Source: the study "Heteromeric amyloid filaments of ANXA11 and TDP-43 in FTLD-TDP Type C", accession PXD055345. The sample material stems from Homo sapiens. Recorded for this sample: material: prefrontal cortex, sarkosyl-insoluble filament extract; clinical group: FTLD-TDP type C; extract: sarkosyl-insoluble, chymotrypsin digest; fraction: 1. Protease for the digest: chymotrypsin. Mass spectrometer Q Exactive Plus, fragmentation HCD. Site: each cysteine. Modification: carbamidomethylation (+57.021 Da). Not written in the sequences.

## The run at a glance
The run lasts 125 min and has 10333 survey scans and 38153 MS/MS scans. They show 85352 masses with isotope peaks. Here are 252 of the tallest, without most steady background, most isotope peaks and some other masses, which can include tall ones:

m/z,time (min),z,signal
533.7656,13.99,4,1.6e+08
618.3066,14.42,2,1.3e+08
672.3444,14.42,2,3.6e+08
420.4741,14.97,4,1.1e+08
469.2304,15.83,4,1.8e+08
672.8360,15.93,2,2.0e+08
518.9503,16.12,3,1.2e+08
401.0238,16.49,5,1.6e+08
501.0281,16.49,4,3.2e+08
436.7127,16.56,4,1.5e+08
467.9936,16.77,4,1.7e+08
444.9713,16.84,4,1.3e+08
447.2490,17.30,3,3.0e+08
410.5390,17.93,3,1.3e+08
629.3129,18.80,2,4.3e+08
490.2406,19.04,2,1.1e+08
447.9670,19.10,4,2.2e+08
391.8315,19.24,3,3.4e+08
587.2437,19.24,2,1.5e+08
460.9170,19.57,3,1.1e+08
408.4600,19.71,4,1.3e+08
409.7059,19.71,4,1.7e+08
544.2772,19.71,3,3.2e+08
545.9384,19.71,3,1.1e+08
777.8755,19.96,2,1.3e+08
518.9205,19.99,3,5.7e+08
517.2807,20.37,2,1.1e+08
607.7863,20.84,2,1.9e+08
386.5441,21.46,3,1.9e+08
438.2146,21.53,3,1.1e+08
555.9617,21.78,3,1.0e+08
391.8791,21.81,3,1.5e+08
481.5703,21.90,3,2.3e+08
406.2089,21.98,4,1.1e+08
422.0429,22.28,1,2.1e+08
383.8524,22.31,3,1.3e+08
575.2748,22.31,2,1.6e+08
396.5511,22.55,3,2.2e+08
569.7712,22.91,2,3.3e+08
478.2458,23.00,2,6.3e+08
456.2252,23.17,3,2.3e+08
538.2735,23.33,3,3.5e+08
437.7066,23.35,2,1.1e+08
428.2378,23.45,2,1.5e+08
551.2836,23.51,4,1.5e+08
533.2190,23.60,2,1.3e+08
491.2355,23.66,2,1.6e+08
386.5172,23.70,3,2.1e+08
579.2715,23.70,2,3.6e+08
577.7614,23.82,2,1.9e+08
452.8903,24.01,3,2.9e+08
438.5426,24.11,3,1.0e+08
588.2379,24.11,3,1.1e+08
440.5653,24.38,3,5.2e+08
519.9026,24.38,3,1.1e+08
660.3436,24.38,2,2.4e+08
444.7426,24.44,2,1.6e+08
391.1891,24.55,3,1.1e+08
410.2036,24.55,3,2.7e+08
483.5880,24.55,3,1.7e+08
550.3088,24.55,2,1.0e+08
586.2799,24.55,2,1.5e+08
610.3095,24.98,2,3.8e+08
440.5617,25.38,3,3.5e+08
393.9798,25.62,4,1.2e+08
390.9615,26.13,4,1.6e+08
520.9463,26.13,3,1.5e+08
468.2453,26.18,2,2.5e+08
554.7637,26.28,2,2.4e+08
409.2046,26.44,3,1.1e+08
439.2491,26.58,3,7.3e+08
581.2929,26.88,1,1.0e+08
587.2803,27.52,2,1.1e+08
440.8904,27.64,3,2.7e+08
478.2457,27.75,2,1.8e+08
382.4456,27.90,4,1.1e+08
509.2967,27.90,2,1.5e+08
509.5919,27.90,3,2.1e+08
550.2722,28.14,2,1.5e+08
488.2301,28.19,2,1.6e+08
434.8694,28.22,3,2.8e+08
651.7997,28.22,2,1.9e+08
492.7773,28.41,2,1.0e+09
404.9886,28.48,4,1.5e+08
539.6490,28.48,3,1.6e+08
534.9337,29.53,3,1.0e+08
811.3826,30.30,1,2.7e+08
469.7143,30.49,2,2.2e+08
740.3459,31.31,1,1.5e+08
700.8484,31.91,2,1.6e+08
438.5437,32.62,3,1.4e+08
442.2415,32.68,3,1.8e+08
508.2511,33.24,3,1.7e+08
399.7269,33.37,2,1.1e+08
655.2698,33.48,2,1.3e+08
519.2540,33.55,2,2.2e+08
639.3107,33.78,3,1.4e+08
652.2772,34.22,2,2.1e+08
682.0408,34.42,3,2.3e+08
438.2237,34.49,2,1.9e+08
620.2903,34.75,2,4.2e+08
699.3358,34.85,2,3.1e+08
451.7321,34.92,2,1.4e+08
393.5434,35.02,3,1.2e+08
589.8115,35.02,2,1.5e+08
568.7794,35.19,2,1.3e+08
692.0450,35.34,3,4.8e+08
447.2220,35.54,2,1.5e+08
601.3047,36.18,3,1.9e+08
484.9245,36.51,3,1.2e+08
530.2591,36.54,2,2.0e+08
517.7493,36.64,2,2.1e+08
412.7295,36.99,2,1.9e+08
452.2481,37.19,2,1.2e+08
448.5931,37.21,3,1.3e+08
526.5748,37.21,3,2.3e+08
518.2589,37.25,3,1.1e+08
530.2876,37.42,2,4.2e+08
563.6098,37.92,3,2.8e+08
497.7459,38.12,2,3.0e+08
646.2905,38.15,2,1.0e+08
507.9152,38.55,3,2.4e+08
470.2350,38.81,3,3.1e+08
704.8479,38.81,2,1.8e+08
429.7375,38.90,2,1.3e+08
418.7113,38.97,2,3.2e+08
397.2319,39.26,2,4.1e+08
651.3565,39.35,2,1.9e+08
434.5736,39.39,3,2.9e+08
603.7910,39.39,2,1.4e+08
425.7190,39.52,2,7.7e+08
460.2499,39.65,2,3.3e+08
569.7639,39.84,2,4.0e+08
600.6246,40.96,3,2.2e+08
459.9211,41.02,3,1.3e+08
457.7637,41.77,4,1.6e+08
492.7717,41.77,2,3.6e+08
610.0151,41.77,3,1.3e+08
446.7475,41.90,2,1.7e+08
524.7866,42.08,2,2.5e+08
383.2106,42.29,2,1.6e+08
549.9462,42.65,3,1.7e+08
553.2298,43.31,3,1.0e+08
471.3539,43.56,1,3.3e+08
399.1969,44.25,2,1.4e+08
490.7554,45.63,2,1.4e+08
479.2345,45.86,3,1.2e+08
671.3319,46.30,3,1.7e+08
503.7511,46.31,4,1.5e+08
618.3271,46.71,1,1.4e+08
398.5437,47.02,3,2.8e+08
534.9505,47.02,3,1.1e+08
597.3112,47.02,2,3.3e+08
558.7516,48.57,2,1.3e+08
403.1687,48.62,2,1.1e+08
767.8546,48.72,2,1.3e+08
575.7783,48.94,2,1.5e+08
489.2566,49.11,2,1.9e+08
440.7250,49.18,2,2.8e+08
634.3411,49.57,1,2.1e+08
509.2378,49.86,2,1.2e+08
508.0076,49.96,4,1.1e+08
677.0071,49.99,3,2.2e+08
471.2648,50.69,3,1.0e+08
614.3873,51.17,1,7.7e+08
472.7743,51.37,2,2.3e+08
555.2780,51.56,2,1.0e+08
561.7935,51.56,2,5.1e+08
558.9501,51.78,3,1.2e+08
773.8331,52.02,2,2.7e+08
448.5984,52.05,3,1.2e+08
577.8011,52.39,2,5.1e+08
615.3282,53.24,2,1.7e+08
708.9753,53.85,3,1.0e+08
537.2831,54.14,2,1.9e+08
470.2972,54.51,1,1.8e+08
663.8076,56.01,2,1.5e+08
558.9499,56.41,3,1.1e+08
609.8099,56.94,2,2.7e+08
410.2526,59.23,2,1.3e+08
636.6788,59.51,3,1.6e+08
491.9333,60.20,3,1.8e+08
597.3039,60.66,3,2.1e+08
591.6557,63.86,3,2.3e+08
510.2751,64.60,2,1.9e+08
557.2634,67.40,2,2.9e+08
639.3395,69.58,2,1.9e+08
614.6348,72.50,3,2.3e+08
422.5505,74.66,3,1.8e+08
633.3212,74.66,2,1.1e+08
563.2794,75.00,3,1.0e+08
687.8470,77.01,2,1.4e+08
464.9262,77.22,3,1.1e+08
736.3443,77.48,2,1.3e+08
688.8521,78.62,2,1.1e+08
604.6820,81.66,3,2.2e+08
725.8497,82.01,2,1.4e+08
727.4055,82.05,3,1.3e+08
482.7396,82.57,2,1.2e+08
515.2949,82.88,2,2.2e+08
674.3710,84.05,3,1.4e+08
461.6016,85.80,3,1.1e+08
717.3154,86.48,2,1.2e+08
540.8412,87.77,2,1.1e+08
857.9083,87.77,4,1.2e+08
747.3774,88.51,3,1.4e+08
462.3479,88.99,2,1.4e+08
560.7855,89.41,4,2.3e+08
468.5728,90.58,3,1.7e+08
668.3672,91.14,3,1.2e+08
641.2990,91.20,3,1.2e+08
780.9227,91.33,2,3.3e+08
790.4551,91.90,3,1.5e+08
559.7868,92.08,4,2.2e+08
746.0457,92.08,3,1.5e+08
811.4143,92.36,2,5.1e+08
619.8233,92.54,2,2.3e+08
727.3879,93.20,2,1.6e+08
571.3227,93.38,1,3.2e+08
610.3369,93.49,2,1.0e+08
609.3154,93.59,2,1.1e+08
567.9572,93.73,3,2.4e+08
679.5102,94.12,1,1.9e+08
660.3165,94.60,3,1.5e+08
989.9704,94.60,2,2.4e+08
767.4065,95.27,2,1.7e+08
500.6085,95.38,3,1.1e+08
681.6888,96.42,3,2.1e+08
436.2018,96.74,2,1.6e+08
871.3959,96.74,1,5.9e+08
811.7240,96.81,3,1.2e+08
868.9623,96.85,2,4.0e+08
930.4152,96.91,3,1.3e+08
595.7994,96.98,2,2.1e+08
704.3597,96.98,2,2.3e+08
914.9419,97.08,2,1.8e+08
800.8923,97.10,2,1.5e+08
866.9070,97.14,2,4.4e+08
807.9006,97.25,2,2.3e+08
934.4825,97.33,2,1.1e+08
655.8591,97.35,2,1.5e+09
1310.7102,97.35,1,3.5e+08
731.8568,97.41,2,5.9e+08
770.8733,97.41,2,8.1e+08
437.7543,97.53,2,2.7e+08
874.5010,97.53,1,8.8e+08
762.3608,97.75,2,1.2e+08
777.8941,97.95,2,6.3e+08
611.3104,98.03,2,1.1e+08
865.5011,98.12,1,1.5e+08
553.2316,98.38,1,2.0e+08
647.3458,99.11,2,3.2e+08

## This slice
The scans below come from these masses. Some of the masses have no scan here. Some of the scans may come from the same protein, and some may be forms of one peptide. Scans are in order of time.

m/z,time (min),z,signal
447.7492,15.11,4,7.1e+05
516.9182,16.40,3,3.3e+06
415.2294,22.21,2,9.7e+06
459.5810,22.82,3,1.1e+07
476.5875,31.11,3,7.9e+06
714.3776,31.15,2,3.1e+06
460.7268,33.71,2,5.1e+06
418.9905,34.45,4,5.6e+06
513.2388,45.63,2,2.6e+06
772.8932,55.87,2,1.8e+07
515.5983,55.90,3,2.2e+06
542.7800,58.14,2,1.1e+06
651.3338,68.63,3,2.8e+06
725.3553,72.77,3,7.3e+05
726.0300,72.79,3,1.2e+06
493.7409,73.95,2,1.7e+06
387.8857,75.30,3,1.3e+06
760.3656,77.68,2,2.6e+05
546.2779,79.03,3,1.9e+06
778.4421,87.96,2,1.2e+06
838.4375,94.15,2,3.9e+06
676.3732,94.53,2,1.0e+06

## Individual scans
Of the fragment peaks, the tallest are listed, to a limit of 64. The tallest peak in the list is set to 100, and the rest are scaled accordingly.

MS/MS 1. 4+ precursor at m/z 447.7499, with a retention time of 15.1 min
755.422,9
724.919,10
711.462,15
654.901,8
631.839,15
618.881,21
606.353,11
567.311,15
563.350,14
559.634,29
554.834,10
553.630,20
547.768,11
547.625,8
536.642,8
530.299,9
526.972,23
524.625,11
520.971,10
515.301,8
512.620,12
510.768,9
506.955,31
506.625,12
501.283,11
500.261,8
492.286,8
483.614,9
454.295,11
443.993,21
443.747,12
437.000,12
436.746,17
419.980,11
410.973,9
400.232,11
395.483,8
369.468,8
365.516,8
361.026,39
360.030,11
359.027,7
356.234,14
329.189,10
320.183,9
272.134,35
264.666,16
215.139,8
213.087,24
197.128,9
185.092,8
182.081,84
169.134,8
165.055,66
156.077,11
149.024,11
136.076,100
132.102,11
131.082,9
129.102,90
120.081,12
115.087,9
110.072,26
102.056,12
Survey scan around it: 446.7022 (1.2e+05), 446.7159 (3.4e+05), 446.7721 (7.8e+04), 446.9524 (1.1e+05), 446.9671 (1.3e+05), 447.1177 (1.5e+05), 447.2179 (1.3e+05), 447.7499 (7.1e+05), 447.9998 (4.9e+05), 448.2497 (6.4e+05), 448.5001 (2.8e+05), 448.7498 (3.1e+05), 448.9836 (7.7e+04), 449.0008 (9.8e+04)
Candidates, best first:
  NRIKAKPVNSKPDSAY: 99%
Protein: Fatty acid CoA ligase Acsl3 (ACSL3, O95573)
Labelled peaks: 182.081: y1; 711.462: b6; 356.234: b6 2+; 454.295: b8 2+; 554.834: b10 2+; 618.881: b11 2+; 724.919: b13 2+; 483.614: b13 3+; 512.620: b14 3+; 136.076: imm. Y

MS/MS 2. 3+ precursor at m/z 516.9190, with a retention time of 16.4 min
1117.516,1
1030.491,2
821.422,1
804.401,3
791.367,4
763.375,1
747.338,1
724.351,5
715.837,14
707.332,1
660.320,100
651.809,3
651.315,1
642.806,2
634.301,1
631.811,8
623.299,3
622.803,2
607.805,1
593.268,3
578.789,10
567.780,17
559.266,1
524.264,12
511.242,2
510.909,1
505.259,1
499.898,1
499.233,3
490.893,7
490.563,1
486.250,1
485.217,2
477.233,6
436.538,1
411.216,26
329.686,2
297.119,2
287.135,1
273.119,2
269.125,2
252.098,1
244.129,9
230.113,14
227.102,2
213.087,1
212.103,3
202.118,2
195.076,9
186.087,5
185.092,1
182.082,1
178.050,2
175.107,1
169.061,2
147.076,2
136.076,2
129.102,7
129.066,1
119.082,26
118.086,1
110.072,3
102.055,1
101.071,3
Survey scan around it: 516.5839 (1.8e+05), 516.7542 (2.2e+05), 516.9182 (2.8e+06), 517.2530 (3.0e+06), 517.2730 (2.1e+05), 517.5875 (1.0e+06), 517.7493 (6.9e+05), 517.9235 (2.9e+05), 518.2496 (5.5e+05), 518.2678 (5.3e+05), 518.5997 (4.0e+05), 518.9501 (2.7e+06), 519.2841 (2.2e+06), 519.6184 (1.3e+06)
Candidates, best first:
  TQGQSPEPRTREY: 99%
Protein: UPF0598 protein C8orf82 (C8orf82, Q6P1X6)
Labelled peaks: 182.082: y1; 821.422: y6; 411.216: y6 2+; 524.264: y8 2+; 567.780: y9 2+; 631.811: y10 2+; 660.320: y11 2+; 724.351: y12 2+; 230.113: b2; 287.135: b3; 804.401: y6-NH3; 1030.491: y8-NH3; 559.266: y9-NH3 2+; 622.803: y10-H2O 2+; 623.299: y10-NH3 2+; 651.315: y11-H2O 2+; 651.809: y11-NH3 2+; 715.837: y12-NH3 2+; 212.103: b2-H2O; 213.087: b2-NH3; 269.125: b3-H2O; 202.118: a2; 510.909: p-H2O 3+; 511.242: p-NH3 3+; 185.092: internal-SP; 186.087: internal-QG; 227.102: internal-PE; 273.119: internal-GQS; 101.071: imm. Q; 102.055: imm. E; 136.076: imm. Y

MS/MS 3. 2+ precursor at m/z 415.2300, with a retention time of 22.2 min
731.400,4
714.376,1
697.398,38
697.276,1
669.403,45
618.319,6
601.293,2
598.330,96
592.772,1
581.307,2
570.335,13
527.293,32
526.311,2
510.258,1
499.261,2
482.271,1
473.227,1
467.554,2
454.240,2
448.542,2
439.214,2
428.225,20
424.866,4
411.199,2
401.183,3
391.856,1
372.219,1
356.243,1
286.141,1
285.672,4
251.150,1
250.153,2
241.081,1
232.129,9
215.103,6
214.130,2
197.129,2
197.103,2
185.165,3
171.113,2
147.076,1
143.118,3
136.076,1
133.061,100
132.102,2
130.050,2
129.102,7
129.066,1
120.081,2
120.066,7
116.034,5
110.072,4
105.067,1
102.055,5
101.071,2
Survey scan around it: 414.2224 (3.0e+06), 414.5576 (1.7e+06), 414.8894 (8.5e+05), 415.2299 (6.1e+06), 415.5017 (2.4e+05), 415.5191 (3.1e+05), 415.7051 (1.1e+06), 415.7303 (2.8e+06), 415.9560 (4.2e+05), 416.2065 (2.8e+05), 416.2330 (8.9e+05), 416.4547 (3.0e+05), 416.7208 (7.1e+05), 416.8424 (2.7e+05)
Candidates, best first:
  GRVDVAVN: 99%
Protein: 3-hydroxyacyl-CoA dehydrogenase type-2 (HSD17B10, Q99714)
Labelled peaks: 133.061: y1; 232.129: y2; 214.130: b2; 428.225: b4; 527.293: b5; 598.330: b6; 697.398: b7; 116.034: y1-NH3; 215.103: y2-NH3; 286.141: y3-NH3; 197.103: b2-NH3; 411.199: b4-NH3; 581.307: b6-NH3; 570.335: a6; 669.403: a7; 143.118: internal-VA-CO; 171.113: internal-VA

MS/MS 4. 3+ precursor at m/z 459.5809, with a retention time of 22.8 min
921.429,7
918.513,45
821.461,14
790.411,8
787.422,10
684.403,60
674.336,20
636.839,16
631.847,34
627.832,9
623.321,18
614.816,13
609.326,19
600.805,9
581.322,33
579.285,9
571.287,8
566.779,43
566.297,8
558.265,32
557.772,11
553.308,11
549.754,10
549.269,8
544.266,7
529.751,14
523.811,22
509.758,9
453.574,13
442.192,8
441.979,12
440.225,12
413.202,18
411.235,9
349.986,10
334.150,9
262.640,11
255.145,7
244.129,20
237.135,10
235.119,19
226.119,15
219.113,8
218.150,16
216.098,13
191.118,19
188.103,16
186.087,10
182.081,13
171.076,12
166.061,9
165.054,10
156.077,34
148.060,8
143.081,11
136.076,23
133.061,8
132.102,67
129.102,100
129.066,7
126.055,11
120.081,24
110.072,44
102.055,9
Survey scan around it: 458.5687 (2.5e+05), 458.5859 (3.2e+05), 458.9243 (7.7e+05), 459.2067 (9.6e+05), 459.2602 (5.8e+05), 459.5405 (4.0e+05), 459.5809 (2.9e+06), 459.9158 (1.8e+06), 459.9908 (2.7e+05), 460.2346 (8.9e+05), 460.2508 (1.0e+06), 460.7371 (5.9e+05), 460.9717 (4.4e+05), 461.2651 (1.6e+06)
Candidates, best first:
  NTDKPHPRGEIL: 99%
Protein: Fatty acid CoA ligase Acsl3 (ACSL3, O95573)
Labelled peaks: 132.102: y1; 684.403: y6; 821.461: y7; 411.235: y7 2+; 918.513: y8; 523.811: y9 2+; 581.322: y10 2+; 631.847: y11 2+; 216.098: b2; 566.779: b10 2+; 623.321: b11 2+; 442.192: b4-NH3; 557.772: b10-H2O 2+; 558.265: b10-NH3 2+; 188.103: a2; 453.574: p-H2O 3+; 235.119: internal-PH; 244.129: internal-DK; 440.225: internal-PRGE; 553.308: internal-PRGEI; 674.336: internal-PHPRGE; 102.055: imm. E; 110.072: imm. H

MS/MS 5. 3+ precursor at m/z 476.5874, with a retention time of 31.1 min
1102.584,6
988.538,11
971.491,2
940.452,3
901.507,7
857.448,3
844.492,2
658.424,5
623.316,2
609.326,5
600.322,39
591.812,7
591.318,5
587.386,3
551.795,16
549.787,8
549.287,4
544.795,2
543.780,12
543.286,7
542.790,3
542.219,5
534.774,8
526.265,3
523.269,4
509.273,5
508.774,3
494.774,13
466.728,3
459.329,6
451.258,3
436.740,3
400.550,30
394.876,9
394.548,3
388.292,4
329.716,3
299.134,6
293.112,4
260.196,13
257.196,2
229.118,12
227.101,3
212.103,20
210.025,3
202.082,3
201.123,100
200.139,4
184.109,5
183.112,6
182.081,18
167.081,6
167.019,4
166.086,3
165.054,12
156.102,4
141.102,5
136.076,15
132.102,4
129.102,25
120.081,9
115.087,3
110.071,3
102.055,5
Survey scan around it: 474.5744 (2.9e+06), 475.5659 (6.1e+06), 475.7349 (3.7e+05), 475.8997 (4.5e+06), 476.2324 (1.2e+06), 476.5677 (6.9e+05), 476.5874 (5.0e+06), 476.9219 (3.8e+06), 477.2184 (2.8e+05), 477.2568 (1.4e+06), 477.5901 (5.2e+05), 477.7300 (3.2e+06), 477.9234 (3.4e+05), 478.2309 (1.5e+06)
Candidates, best first:
  DLPNSGGEAQAKKL: 99%
Protein: 3-hydroxyacyl-CoA dehydrogenase type-2 (HSD17B10, Q99714)
Labelled peaks: 132.102: y1; 260.196: y2; 388.292: y3; 459.329: y4; 587.386: y5; 658.424: y6; 329.716: y6 2+; 844.492: y8; 901.507: y9; 451.258: y9 2+; 988.538: y10; 494.774: y10 2+; 1102.584: y11; 551.795: y11 2+; 600.322: y12 2+; 400.550: y12 3+; 229.118: b2; 542.790: y11-H2O 2+; 543.286: y11-NH3 2+; 591.318: y12-H2O 2+; 591.812: y12-NH3 2+; 201.123: a2; 184.109: internal-PN-CO; 200.139: internal-AK; 202.082: internal-NS; 212.103: internal-PN; 257.196: internal-KK; 299.134: internal-PNS; 542.219: internal-PNSGGE; 102.055: imm. E

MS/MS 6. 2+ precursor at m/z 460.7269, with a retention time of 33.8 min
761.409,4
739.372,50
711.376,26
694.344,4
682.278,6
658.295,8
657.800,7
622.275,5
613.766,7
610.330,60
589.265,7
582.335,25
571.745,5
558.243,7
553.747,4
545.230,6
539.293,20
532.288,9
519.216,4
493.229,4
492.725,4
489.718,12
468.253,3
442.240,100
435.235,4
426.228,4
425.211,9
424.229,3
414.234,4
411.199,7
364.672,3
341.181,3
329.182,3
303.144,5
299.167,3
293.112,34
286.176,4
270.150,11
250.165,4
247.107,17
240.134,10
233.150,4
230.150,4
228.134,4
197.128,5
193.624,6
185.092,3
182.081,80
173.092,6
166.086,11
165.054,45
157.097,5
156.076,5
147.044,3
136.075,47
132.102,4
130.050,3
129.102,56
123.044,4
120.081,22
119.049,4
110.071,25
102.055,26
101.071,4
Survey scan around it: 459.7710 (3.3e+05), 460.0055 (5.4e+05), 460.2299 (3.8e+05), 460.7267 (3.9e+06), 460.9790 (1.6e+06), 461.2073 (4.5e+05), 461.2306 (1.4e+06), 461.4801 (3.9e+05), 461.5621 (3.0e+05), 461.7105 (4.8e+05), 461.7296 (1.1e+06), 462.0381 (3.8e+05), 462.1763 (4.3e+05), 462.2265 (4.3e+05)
Candidates, best first:
  RLGDPAEY: 98%
Protein: 3-hydroxyacyl-CoA dehydrogenase type-2 (HSD17B10, Q99714)
Labelled peaks: 182.081: y1; 442.240: b4; 539.293: b5; 270.150: b5 2+; 610.330: b6; 739.372: b7; 293.112: y2-H2O; 424.229: b4-H2O; 425.211: b4-NH3; 582.335: a6; 711.376: a7; 102.055: imm. E; 136.075: imm. Y

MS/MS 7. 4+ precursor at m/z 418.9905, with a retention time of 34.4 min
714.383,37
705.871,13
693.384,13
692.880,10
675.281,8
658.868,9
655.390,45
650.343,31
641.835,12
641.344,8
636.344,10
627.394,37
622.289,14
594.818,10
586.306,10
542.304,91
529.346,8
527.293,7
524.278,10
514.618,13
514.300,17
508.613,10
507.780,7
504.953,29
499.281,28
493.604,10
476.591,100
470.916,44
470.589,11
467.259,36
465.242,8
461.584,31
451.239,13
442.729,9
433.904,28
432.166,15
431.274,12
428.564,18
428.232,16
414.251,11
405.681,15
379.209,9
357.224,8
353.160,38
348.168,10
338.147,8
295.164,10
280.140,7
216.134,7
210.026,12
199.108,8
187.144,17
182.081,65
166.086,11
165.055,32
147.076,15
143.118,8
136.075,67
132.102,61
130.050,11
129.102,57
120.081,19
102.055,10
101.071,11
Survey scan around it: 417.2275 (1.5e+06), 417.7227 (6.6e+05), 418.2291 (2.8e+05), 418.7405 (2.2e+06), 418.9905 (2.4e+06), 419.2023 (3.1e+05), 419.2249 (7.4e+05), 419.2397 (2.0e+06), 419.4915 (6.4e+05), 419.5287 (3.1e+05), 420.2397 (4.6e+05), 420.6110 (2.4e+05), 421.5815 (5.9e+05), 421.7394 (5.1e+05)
Candidates, best first: unknown

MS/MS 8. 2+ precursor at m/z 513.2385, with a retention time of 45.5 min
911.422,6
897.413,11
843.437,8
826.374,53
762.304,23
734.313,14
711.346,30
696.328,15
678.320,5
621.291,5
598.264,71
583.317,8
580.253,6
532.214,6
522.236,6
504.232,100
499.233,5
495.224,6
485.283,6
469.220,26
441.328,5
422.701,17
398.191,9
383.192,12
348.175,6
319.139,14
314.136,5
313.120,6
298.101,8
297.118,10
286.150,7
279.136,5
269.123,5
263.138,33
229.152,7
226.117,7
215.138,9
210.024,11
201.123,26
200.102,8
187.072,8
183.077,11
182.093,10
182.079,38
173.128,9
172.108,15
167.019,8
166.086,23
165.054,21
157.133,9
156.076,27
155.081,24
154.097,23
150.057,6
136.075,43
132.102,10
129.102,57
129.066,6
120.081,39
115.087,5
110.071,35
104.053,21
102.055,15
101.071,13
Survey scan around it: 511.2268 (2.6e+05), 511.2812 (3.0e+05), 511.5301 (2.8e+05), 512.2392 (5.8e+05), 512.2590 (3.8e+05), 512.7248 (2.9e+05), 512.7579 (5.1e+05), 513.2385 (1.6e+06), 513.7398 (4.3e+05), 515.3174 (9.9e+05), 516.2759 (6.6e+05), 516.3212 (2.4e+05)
Candidates, best first:
  QADIERMY: 99%
Protein: Fatty acid CoA ligase Acsl3 (ACSL3, O95573)
Labelled peaks: 182.079: y1; 313.120: y2; 469.220: y3; 598.264: y4; 711.346: y5; 826.374: y6; 897.413: y7; 200.102: b2; 422.701: b7 2+; 580.253: y4-H2O; 182.093: b2-H2O; 183.077: b2-NH3; 297.118: b3-H2O; 298.101: b3-NH3; 696.328: b6-NH3; 348.175: b6-H2O 2+; 101.071: a1; 172.108: a2; 504.232: p-H2O 2+; 187.072: internal-AD; 286.150: internal-ER; 102.055: imm. E; 104.053: imm. M; 136.075: imm. Y

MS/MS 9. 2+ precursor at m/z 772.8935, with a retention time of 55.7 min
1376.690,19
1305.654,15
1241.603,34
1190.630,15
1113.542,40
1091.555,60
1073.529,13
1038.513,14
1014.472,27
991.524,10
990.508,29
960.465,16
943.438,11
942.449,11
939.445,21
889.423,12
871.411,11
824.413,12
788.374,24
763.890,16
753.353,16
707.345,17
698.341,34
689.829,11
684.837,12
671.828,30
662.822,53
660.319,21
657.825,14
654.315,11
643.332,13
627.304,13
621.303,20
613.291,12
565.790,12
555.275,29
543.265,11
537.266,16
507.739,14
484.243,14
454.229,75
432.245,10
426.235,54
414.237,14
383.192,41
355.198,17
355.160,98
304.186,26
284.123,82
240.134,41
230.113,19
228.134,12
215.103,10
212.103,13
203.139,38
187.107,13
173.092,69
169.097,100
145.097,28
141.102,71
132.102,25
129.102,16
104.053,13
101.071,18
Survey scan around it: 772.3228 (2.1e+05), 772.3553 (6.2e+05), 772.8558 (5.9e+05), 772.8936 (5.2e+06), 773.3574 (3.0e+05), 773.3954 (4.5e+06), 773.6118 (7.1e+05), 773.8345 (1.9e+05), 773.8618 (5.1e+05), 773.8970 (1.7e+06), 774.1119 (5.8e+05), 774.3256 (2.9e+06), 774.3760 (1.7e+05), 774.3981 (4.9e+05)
Candidates, best first:
  APADVTSEKDVQTAL: 99%
Protein: 3-hydroxyacyl-CoA dehydrogenase type-2 (HSD17B10, Q99714)
Labelled peaks: 132.102: y1; 203.139: y2; 304.186: y3; 432.245: y4; 990.508: y9; 1091.555: y10; 1190.630: y11; 1305.654: y12; 1376.690: y13; 169.097: b2; 240.134: b3; 355.160: b4; 454.229: b5; 555.275: b6; 1014.472: b10; 507.739: b10 2+; 1113.542: b11; 1241.603: b12; 621.303: b12 2+; 671.828: b13 2+; 707.345: b14 2+; 414.237: y4-H2O; 537.266: b6-H2O; 662.822: b13-H2O 2+; 698.341: b14-H2O 2+; 141.102: a2; 426.235: a5; 763.890: p-H2O 2+; 145.097: internal-TA-CO; 173.092: internal-TA; 187.107: internal-DV-CO; 212.103: internal-QT-H2O; 215.103: internal-DV; 228.134: internal-VQ; 230.113: internal-QT; 284.123: internal-PAD; 383.192: internal-PADV; 101.071: imm. Q

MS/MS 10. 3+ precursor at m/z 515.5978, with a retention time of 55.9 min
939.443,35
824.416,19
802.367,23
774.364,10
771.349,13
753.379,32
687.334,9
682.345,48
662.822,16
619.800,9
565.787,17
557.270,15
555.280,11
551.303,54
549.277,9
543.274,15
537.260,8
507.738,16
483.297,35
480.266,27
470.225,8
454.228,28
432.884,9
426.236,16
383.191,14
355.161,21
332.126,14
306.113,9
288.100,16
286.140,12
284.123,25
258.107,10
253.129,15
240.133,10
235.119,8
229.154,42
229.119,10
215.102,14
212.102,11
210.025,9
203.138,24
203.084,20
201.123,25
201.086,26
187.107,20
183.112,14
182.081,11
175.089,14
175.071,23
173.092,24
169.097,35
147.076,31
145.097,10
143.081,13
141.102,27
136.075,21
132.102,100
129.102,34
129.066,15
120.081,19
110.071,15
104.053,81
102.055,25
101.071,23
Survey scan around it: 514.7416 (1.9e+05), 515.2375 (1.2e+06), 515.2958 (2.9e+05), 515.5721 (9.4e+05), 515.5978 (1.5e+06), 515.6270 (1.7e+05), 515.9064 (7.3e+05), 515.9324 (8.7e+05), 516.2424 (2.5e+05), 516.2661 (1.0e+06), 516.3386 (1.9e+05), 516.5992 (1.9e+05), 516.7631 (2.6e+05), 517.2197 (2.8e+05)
Same neutral mass as scan 9, in a different charge state and at about the same time. Shared peaks include that scan's b2, b3, b4, b5, b6, b10 2+, y1 and y2.
Candidates, best first:
  APADVTSEKDVQTAL: 99%
Protein: 3-hydroxyacyl-CoA dehydrogenase type-2 (HSD17B10, Q99714)
Labelled peaks: 132.102: y1; 203.138: y2; 169.097: b2; 240.133: b3; 355.161: b4; 454.228: b5; 555.280: b6; 771.349: b8; 507.738: b10 2+; 557.270: b11 2+; 537.260: b6-H2O; 662.822: b13-H2O 2+; 141.102: a2; 426.236: a5; 284.123: internal-PAD; 286.140: internal-ADV; 383.191: internal-PADV; 101.071: imm. Q; 102.055: imm. E

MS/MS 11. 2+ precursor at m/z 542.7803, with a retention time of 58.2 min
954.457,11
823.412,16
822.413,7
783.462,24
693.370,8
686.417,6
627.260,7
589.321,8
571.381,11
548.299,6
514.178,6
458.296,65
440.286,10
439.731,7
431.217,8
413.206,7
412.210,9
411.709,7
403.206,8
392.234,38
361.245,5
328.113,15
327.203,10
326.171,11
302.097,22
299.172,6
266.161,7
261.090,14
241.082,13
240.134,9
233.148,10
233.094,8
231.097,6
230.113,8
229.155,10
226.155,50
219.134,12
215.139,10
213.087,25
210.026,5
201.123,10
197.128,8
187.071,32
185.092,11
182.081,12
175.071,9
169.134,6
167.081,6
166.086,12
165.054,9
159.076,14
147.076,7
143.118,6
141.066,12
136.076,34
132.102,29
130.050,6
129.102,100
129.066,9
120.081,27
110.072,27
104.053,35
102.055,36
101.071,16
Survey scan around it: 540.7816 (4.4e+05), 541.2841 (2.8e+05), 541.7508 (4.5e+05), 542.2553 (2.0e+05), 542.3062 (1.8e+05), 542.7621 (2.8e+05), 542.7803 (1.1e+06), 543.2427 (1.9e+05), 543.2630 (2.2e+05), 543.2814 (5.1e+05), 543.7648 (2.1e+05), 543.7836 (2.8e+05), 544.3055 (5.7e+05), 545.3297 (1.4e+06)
Candidates, best first:
  ADDPDIPKTL: 99%
Protein: Uridine diphosphate glucose pyrophosphatase NUDT14 (NUDT14, O95848)
Labelled peaks: 132.102: y1; 233.148: y2; 361.245: y3; 458.296: y4; 571.381: y5; 783.462: y7; 392.234: y7 2+; 187.071: b2; 302.097: b3; 514.178: b5; 627.260: b6; 215.139: y2-H2O; 440.286: y4-H2O; 159.076: a2; 326.171: internal-PDI; 327.203: internal-PKT; 328.113: internal-DDP

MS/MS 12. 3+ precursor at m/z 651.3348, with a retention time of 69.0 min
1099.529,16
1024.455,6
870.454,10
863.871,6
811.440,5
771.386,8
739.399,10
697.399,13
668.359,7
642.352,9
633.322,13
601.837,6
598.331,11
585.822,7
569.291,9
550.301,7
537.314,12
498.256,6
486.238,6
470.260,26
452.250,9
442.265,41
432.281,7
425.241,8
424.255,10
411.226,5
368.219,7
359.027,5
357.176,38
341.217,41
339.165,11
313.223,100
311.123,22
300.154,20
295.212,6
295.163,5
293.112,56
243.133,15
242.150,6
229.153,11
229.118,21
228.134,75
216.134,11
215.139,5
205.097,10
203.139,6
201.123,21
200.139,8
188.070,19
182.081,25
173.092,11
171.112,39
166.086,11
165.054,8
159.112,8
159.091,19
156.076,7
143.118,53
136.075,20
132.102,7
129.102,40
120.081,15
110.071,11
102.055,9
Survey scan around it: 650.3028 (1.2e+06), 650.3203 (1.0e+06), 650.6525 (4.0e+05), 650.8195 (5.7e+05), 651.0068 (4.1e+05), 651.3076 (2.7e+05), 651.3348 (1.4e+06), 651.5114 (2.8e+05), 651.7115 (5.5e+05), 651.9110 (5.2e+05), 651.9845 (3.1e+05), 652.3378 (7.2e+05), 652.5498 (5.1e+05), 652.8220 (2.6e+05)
Candidates, best first:
  GRVDVAVNCAGIAVASKTY at M+1: 90%
Protein: 3-hydroxyacyl-CoA dehydrogenase type-2 (HSD17B10, Q99714)
Labelled peaks: 182.081: y1; 411.226: y3; 498.256: y4; 569.291: y5; 668.359: y6; 739.399: y7; 598.331: b6; 697.399: b7; 811.440: b8; 486.238: b9 2+; 1099.529: b11; 633.322: b13-H2O 2+; 136.075: imm. Y

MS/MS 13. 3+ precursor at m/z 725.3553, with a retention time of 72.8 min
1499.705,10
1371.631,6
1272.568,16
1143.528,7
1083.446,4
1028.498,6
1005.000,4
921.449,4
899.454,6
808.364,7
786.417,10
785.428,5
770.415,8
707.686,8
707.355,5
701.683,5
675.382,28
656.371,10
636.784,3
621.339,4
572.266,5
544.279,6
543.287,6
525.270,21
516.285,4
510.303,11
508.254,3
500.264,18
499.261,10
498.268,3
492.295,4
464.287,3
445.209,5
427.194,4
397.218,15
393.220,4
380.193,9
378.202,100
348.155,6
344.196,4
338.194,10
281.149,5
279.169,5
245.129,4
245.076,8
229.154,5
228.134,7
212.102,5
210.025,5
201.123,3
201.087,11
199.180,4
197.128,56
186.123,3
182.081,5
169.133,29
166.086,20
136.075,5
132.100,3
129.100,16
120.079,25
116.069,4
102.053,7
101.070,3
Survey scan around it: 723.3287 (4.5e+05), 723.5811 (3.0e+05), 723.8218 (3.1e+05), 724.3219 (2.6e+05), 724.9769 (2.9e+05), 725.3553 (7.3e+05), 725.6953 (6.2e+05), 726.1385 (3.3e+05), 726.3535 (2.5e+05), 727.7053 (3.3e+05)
Candidates, best first:
  GTREVLNEEDEVQPNGKIF: 90%
Protein: Fatty acid CoA ligase Acsl3 (ACSL3, O95573)
Labelled peaks: 166.086: y1; 279.169: y2; 464.287: y4; 675.382: y6; 338.194: y6 2+; 543.287: b5; 656.371: b6; 770.415: b7; 899.454: b8; 1028.498: b9; 1143.528: b10; 572.266: b10 2+; 1272.568: b11; 636.784: b11 2+; 1371.631: b12; 1499.705: b13; 1005.000: b18 2+; 786.417: y7-NH3; 921.449: y16-H2O 2+; 427.194: b4-NH3; 397.218: internal-PNGK; 510.303: internal-PNGKI; 101.070: imm. Q; 102.053: imm. E; 120.079: imm. F

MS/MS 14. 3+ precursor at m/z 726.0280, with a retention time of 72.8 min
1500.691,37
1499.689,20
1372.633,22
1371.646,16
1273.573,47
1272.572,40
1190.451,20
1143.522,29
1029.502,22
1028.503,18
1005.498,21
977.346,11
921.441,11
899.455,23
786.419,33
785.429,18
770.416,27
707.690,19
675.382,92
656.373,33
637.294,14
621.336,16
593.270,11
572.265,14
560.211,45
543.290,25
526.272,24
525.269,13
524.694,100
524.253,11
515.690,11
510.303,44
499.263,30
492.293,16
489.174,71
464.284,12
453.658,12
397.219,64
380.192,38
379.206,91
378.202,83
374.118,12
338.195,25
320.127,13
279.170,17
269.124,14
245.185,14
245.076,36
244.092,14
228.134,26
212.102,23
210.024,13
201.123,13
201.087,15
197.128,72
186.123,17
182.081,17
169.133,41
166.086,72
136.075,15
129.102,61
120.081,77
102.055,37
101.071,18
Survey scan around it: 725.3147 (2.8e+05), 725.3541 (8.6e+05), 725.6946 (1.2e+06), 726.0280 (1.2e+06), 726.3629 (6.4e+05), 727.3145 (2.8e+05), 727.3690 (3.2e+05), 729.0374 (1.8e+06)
Candidates, best first:
  GTREVLNEEDEVQPNGKIF at M+2: 98%
Protein: Fatty acid CoA ligase Acsl3 (ACSL3, O95573)
Labelled peaks: 166.086: y1; 279.170: y2; 464.284: y4; 675.382: y6; 338.195: y6 2+; 543.290: b5; 656.373: b6; 770.416: b7; 899.455: b8; 1028.503: b9; 1143.522: b10; 572.265: b10 2+; 1272.572: b11; 1371.646: b12; 1499.689: b13; 786.419: y7-NH3; 1500.691: y13-H2O; 921.441: y16-H2O 2+; 525.269: b5-H2O; 269.124: internal-PNG; 374.118: internal-EED; 397.219: internal-PNGK; 510.303: internal-PNGKI; 101.071: imm. Q; 102.055: imm. E; 120.081: imm. F; 526.272: b5-H2O 13C; 1029.502: b9 13C; 1273.573: b11 13C

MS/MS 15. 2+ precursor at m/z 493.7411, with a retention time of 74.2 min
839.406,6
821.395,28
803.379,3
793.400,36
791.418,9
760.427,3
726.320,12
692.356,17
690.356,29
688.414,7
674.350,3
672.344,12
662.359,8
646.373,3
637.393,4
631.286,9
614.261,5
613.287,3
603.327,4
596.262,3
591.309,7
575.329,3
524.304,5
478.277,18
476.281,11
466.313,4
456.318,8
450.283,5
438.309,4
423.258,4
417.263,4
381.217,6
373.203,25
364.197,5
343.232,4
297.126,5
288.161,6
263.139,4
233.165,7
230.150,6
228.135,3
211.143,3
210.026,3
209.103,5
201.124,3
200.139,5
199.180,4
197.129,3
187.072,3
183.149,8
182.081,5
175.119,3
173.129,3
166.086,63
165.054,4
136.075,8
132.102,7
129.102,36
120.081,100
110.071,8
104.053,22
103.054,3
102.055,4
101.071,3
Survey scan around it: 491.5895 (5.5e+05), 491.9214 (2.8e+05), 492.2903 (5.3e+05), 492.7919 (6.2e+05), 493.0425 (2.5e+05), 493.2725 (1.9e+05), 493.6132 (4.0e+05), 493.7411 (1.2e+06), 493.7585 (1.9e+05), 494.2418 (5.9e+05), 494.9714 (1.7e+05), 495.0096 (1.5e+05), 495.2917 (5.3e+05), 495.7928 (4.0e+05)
Candidates, best first:
  FLREGSMF: 95%
Protein: Sphingosine 1-phosphate receptor 1 (S1PR1, P21453) (or a close relative)
Labelled peaks: 166.086: y1; 297.126: y2; 726.320: y6; 839.406: y7; 417.263: b3; 603.327: b5; 690.356: b6; 821.395: b7; 672.344: b6-H2O; 803.379: b7-H2O; 233.165: a2; 575.329: a5; 662.359: a6; 793.400: a7; 187.072: internal-EG; 102.055: imm. E; 104.053: imm. M; 120.081: imm. F

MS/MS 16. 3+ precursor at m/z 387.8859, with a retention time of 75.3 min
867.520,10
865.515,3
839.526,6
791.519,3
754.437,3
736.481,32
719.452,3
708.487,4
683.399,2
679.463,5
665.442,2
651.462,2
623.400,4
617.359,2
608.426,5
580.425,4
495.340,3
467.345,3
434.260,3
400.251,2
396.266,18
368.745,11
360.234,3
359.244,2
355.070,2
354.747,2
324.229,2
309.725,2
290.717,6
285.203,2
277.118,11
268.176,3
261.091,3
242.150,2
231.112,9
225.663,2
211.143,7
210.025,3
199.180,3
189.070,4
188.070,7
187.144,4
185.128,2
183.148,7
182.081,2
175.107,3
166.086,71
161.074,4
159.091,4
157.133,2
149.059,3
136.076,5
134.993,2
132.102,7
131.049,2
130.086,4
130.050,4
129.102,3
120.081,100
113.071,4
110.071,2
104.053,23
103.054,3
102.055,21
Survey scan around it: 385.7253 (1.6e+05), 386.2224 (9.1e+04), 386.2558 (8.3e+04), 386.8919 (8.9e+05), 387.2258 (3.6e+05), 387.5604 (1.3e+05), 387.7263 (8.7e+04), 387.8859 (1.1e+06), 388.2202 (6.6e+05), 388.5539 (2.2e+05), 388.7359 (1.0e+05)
Candidates, best first:
  KRPIIAGMEF: 99%
Protein: Sphingosine 1-phosphate receptor 1 (S1PR1, P21453)
Labelled peaks: 166.086: y1; 285.203: b2; 495.340: b4; 608.426: b5; 679.463: b6; 736.481: b7; 368.745: b7 2+; 867.520: b8; 434.260: b8 2+; 277.118: y2-H2O; 268.176: b2-NH3; 719.452: b7-NH3; 360.234: b7-NH3 2+; 467.345: a4; 580.425: a5; 651.462: a6; 708.487: a7; 839.526: a8; 157.133: internal-IA-CO; 161.074: internal-GM-CO; 183.148: internal-PI-CO; 185.128: internal-IA; 189.070: internal-GM; 211.143: internal-PI; 242.150: internal-IAG; 261.091: internal-ME; 324.229: internal-PII; 102.055: imm. E; 104.053: imm. M; 120.081: imm. F

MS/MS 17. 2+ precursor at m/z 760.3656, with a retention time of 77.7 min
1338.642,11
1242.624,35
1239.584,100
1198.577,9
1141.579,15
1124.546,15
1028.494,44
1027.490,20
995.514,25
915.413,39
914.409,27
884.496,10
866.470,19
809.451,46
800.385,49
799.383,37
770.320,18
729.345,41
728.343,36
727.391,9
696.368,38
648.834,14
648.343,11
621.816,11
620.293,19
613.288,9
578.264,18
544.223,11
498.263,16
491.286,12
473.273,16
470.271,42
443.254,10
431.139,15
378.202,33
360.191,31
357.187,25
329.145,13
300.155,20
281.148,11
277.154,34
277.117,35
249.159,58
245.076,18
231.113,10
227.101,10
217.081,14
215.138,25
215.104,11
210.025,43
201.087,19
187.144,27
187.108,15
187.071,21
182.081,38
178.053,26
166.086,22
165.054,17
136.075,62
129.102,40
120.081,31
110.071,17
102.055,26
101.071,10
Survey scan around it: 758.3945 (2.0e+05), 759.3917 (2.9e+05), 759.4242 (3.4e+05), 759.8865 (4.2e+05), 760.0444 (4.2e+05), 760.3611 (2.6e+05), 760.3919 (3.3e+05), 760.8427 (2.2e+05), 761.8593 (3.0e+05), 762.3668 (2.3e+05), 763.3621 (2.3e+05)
Candidates, best first:
  AERIPELGEEDVY: 99%
Protein: Fatty acid CoA ligase Acsl3 (ACSL3, O95573)
Labelled peaks: 182.081: y1; 281.148: y2; 201.087: b2; 357.187: b3; 470.271: b4; 696.368: b6; 809.451: b7; 866.470: b8; 995.514: b9; 498.263: b9 2+; 1124.546: b10; 1239.584: b11; 620.293: b11 2+; 1338.642: b12; 300.155: internal-ELG; 431.139: internal-GEED; 102.055: imm. E; 136.075: imm. Y

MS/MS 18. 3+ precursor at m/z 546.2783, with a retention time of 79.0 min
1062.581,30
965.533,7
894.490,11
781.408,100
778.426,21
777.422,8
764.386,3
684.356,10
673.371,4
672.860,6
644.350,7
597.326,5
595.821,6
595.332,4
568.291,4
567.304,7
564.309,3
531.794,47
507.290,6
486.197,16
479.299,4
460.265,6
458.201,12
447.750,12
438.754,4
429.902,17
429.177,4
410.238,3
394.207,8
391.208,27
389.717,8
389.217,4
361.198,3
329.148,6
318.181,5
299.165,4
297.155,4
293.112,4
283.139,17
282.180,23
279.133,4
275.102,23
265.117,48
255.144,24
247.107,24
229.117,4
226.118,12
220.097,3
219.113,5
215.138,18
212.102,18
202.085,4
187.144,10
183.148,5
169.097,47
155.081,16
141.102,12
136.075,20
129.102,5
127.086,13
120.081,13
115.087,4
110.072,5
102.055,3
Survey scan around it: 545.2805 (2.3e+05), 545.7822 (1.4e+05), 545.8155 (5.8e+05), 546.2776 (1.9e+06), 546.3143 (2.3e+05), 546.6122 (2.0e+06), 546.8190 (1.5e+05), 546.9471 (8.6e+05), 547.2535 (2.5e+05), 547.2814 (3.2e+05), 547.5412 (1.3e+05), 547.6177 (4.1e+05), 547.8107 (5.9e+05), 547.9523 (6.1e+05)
Candidates, best first:
  EYGPGAPALPSHVRW: 99%
Protein: UPF0598 protein C8orf82 (C8orf82, Q6P1X6)
Labelled peaks: 361.198: y2; 460.265: y3; 597.326: y4; 299.165: y4 2+; 684.356: y5; 781.408: y6; 391.208: y6 2+; 894.490: y7; 447.750: y7 2+; 965.533: y8; 1062.581: y9; 531.794: y9 2+; 595.821: y11 2+; 644.350: y12 2+; 429.902: y12 3+; 672.860: y13 2+; 293.112: b2; 764.386: y6-NH3; 275.102: b2-H2O; 429.177: b4-H2O; 486.197: b5-H2O; 102.055: a1; 265.117: a2; 127.086: internal-GP-CO; 141.102: internal-AP-CO; 155.081: internal-GP; 169.097: internal-AP; 212.102: internal-GPG; 226.118: internal-PGA; 282.180: internal-PAL; 283.139: internal-GPGA; 297.155: internal-GAPA; 394.207: internal-PGAPA; 507.290: internal-PGAPAL; 110.072: imm. H; 136.075: imm. Y

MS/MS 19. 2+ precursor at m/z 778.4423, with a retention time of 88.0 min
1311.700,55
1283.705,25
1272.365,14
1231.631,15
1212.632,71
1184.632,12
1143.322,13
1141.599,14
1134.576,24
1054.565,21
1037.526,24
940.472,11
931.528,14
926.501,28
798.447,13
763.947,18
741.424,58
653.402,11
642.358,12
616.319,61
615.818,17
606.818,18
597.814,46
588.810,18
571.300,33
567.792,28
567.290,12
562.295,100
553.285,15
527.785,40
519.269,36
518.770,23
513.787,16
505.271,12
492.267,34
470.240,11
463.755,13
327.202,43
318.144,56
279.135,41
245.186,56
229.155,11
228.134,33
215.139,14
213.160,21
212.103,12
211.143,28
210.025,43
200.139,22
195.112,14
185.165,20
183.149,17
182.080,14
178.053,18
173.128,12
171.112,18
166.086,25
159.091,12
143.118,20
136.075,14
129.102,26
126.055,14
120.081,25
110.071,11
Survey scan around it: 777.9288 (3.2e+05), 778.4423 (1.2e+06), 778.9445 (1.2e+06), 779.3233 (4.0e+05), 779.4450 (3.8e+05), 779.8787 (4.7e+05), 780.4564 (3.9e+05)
Candidates, best first:
  ATAERLVGQGASAVLL: 99%
Protein: 3-hydroxyacyl-CoA dehydrogenase type-2 (HSD17B10, Q99714)
Labelled peaks: 245.186: y2; 642.358: b6; 741.424: b7; 798.447: b8; 926.501: b9; 463.755: b9 2+; 492.267: b10 2+; 1054.565: b11; 527.785: b11 2+; 1141.599: b12; 571.300: b12 2+; 1212.632: b13; 606.818: b13 2+; 1311.700: b14; 519.269: b11-NH3 2+; 562.295: b12-H2O 2+; 597.814: b13-H2O 2+; 1184.632: a13; 1283.705: a14; 143.118: internal-AV-CO; 171.112: internal-AV; 185.165: internal-LV-CO; 213.160: internal-LV

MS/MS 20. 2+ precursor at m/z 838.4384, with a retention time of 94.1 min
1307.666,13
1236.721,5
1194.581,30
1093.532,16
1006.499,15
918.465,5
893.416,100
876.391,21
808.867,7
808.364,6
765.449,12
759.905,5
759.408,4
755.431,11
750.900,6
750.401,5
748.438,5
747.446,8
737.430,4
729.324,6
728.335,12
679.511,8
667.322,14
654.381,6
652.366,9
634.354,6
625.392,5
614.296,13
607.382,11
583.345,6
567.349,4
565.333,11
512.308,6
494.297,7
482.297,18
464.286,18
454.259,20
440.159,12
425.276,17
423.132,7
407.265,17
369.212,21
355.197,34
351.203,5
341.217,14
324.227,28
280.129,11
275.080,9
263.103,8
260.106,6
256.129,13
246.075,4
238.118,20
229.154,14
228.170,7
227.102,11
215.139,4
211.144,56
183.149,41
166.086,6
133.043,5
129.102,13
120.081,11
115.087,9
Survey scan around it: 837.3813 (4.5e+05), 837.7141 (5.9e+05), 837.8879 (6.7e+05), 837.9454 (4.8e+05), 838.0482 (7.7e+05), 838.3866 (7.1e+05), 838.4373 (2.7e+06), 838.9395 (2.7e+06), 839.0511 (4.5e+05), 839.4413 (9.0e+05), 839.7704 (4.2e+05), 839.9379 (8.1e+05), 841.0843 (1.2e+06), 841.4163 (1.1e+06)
Candidates, best first:
  GTPLLTSLPEKVCNF: 99%
Protein: 3-hydroxyacyl-CoA dehydrogenase type-2 (HSD17B10, Q99714)
Labelled peaks: 166.086: y1; 280.129: y2; 440.159: y3; 667.322: y5; 893.416: y7; 1006.499: y8; 1093.532: y9; 1194.581: y10; 1307.666: y11; 759.408: y13 2+; 256.129: b3; 369.212: b4; 482.297: b5; 583.345: b6; 1236.721: b12; 263.103: y2-NH3; 423.132: y3-NH3; 876.391: y7-NH3; 750.401: y13-H2O 2+; 238.118: b3-H2O; 351.203: b4-H2O; 464.286: b5-H2O; 565.333: b6-H2O; 652.366: b7-H2O; 765.449: b8-H2O; 341.217: a4; 183.149: internal-PL-CO; 211.144: internal-PL; 215.139: internal-LT; 227.102: internal-PE; 228.170: internal-KV; 260.106: internal-VC; 275.080: internal-CN; 324.227: internal-PLL; 355.197: internal-PEK; 425.276: internal-TPLL; 512.308: internal-PLLTS; 614.296: internal-PEKVC; 625.392: internal-PLLTSL; 728.335: internal-PEKVCN; 120.081: imm. F; 133.043: imm. C(cam); 750.900: y13-H2O 2+ 13C; 759.905: y13 2+ 13C

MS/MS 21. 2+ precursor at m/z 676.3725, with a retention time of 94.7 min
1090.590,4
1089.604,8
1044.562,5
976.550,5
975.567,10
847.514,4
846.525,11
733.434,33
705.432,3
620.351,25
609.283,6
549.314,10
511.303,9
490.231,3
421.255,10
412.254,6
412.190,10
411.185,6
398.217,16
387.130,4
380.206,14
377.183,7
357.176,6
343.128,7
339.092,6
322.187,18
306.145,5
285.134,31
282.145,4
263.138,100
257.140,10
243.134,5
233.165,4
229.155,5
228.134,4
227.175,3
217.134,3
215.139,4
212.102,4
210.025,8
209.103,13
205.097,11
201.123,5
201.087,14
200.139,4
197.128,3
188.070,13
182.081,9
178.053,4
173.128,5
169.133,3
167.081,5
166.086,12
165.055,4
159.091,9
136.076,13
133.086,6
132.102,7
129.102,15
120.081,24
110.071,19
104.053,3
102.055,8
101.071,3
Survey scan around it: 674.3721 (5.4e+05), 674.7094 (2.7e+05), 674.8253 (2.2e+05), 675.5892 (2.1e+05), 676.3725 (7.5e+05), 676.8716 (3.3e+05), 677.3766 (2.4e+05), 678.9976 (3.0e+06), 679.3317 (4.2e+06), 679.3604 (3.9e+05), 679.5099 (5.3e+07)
Candidates, best first:
  AHLVQAIIENPF: 99%
Protein: 3-hydroxyacyl-CoA dehydrogenase type-2 (HSD17B10, Q99714)
Labelled peaks: 166.086: y1; 263.138: y2; 377.183: y3; 209.103: b2; 322.187: b3; 421.255: b4; 549.314: b5; 620.351: b6; 733.434: b7; 846.525: b8; 975.567: b9; 1089.604: b10; 200.139: internal-VQ-CO; 212.102: internal-NP; 215.139: internal-IE-CO; 227.175: internal-II; 228.134: internal-VQ; 243.134: internal-IE; 357.176: internal-IEN; 412.254: internal-LVQA; 101.071: imm. Q; 102.055: imm. E; 110.071: imm. H; 120.081: imm. F

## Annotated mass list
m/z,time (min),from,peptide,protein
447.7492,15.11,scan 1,NRIKAKPVNSKPDSAY,ACSL3
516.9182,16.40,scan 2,TQGQSPEPRTREY,C8orf82
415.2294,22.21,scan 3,GRVDVAVN,HSD17B10
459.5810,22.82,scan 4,NTDKPHPRGEIL,ACSL3
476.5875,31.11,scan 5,DLPNSGGEAQAKKL,HSD17B10
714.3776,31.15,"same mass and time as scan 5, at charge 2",DLPNSGGEAQAKKL,HSD17B10
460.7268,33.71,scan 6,RLGDPAEY,HSD17B10
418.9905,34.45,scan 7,unknown,-
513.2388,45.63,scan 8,QADIERMY,ACSL3
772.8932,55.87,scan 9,APADVTSEKDVQTAL,HSD17B10
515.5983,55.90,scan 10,APADVTSEKDVQTAL,HSD17B10
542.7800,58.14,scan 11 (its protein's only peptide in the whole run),ADDPDIPKTL,NUDT14 (rests on one peptide)
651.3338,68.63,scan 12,GRVDVAVNCAGIAVASKTY at M+1,HSD17B10
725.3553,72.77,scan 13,GTREVLNEEDEVQPNGKIF,ACSL3
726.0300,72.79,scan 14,GTREVLNEEDEVQPNGKIF at M+2,ACSL3
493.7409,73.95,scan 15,FLREGSMF,S1PR1 (or a close relative)
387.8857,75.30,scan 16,KRPIIAGMEF,S1PR1
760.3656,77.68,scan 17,AERIPELGEEDVY,ACSL3
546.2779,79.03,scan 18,EYGPGAPALPSHVRW,C8orf82
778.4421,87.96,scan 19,ATAERLVGQGASAVLL,HSD17B10
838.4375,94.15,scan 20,GTPLLTSLPEKVCNF,HSD17B10
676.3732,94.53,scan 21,AHLVQAIIENPF,HSD17B10

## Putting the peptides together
- Scans 1, 4, 8, 13, 14 and 17: 5 peptides of Fatty acid CoA ligase Acsl3 (ACSL3, O95573). These scans cover residues 53-68, 106-124, 312-324, 518-529 and 710-717 of its 720 residues.
- Scans 2 and 18: 2 peptides of UPF0598 protein C8orf82 (C8orf82, Q6P1X6). These scans cover residues 31-43 and 181-195 of its 216 residues.
- Scans 3, 5, 6, 9, 10, 12, 19, 20 and 21: 8 peptides of 3-hydroxyacyl-CoA dehydrogenase type-2 (HSD17B10, Q99714). These scans cover residues 25-54, 61-75, 83-101, 202-216 and 226-245 of its 261 residues.
- Scans 15 and 16: 2 peptides of Sphingosine 1-phosphate receptor 1 (S1PR1, P21453). These scans cover residues 118-125 and 341-350 of its 382 residues. 1 of the peptides could also come from a close relative.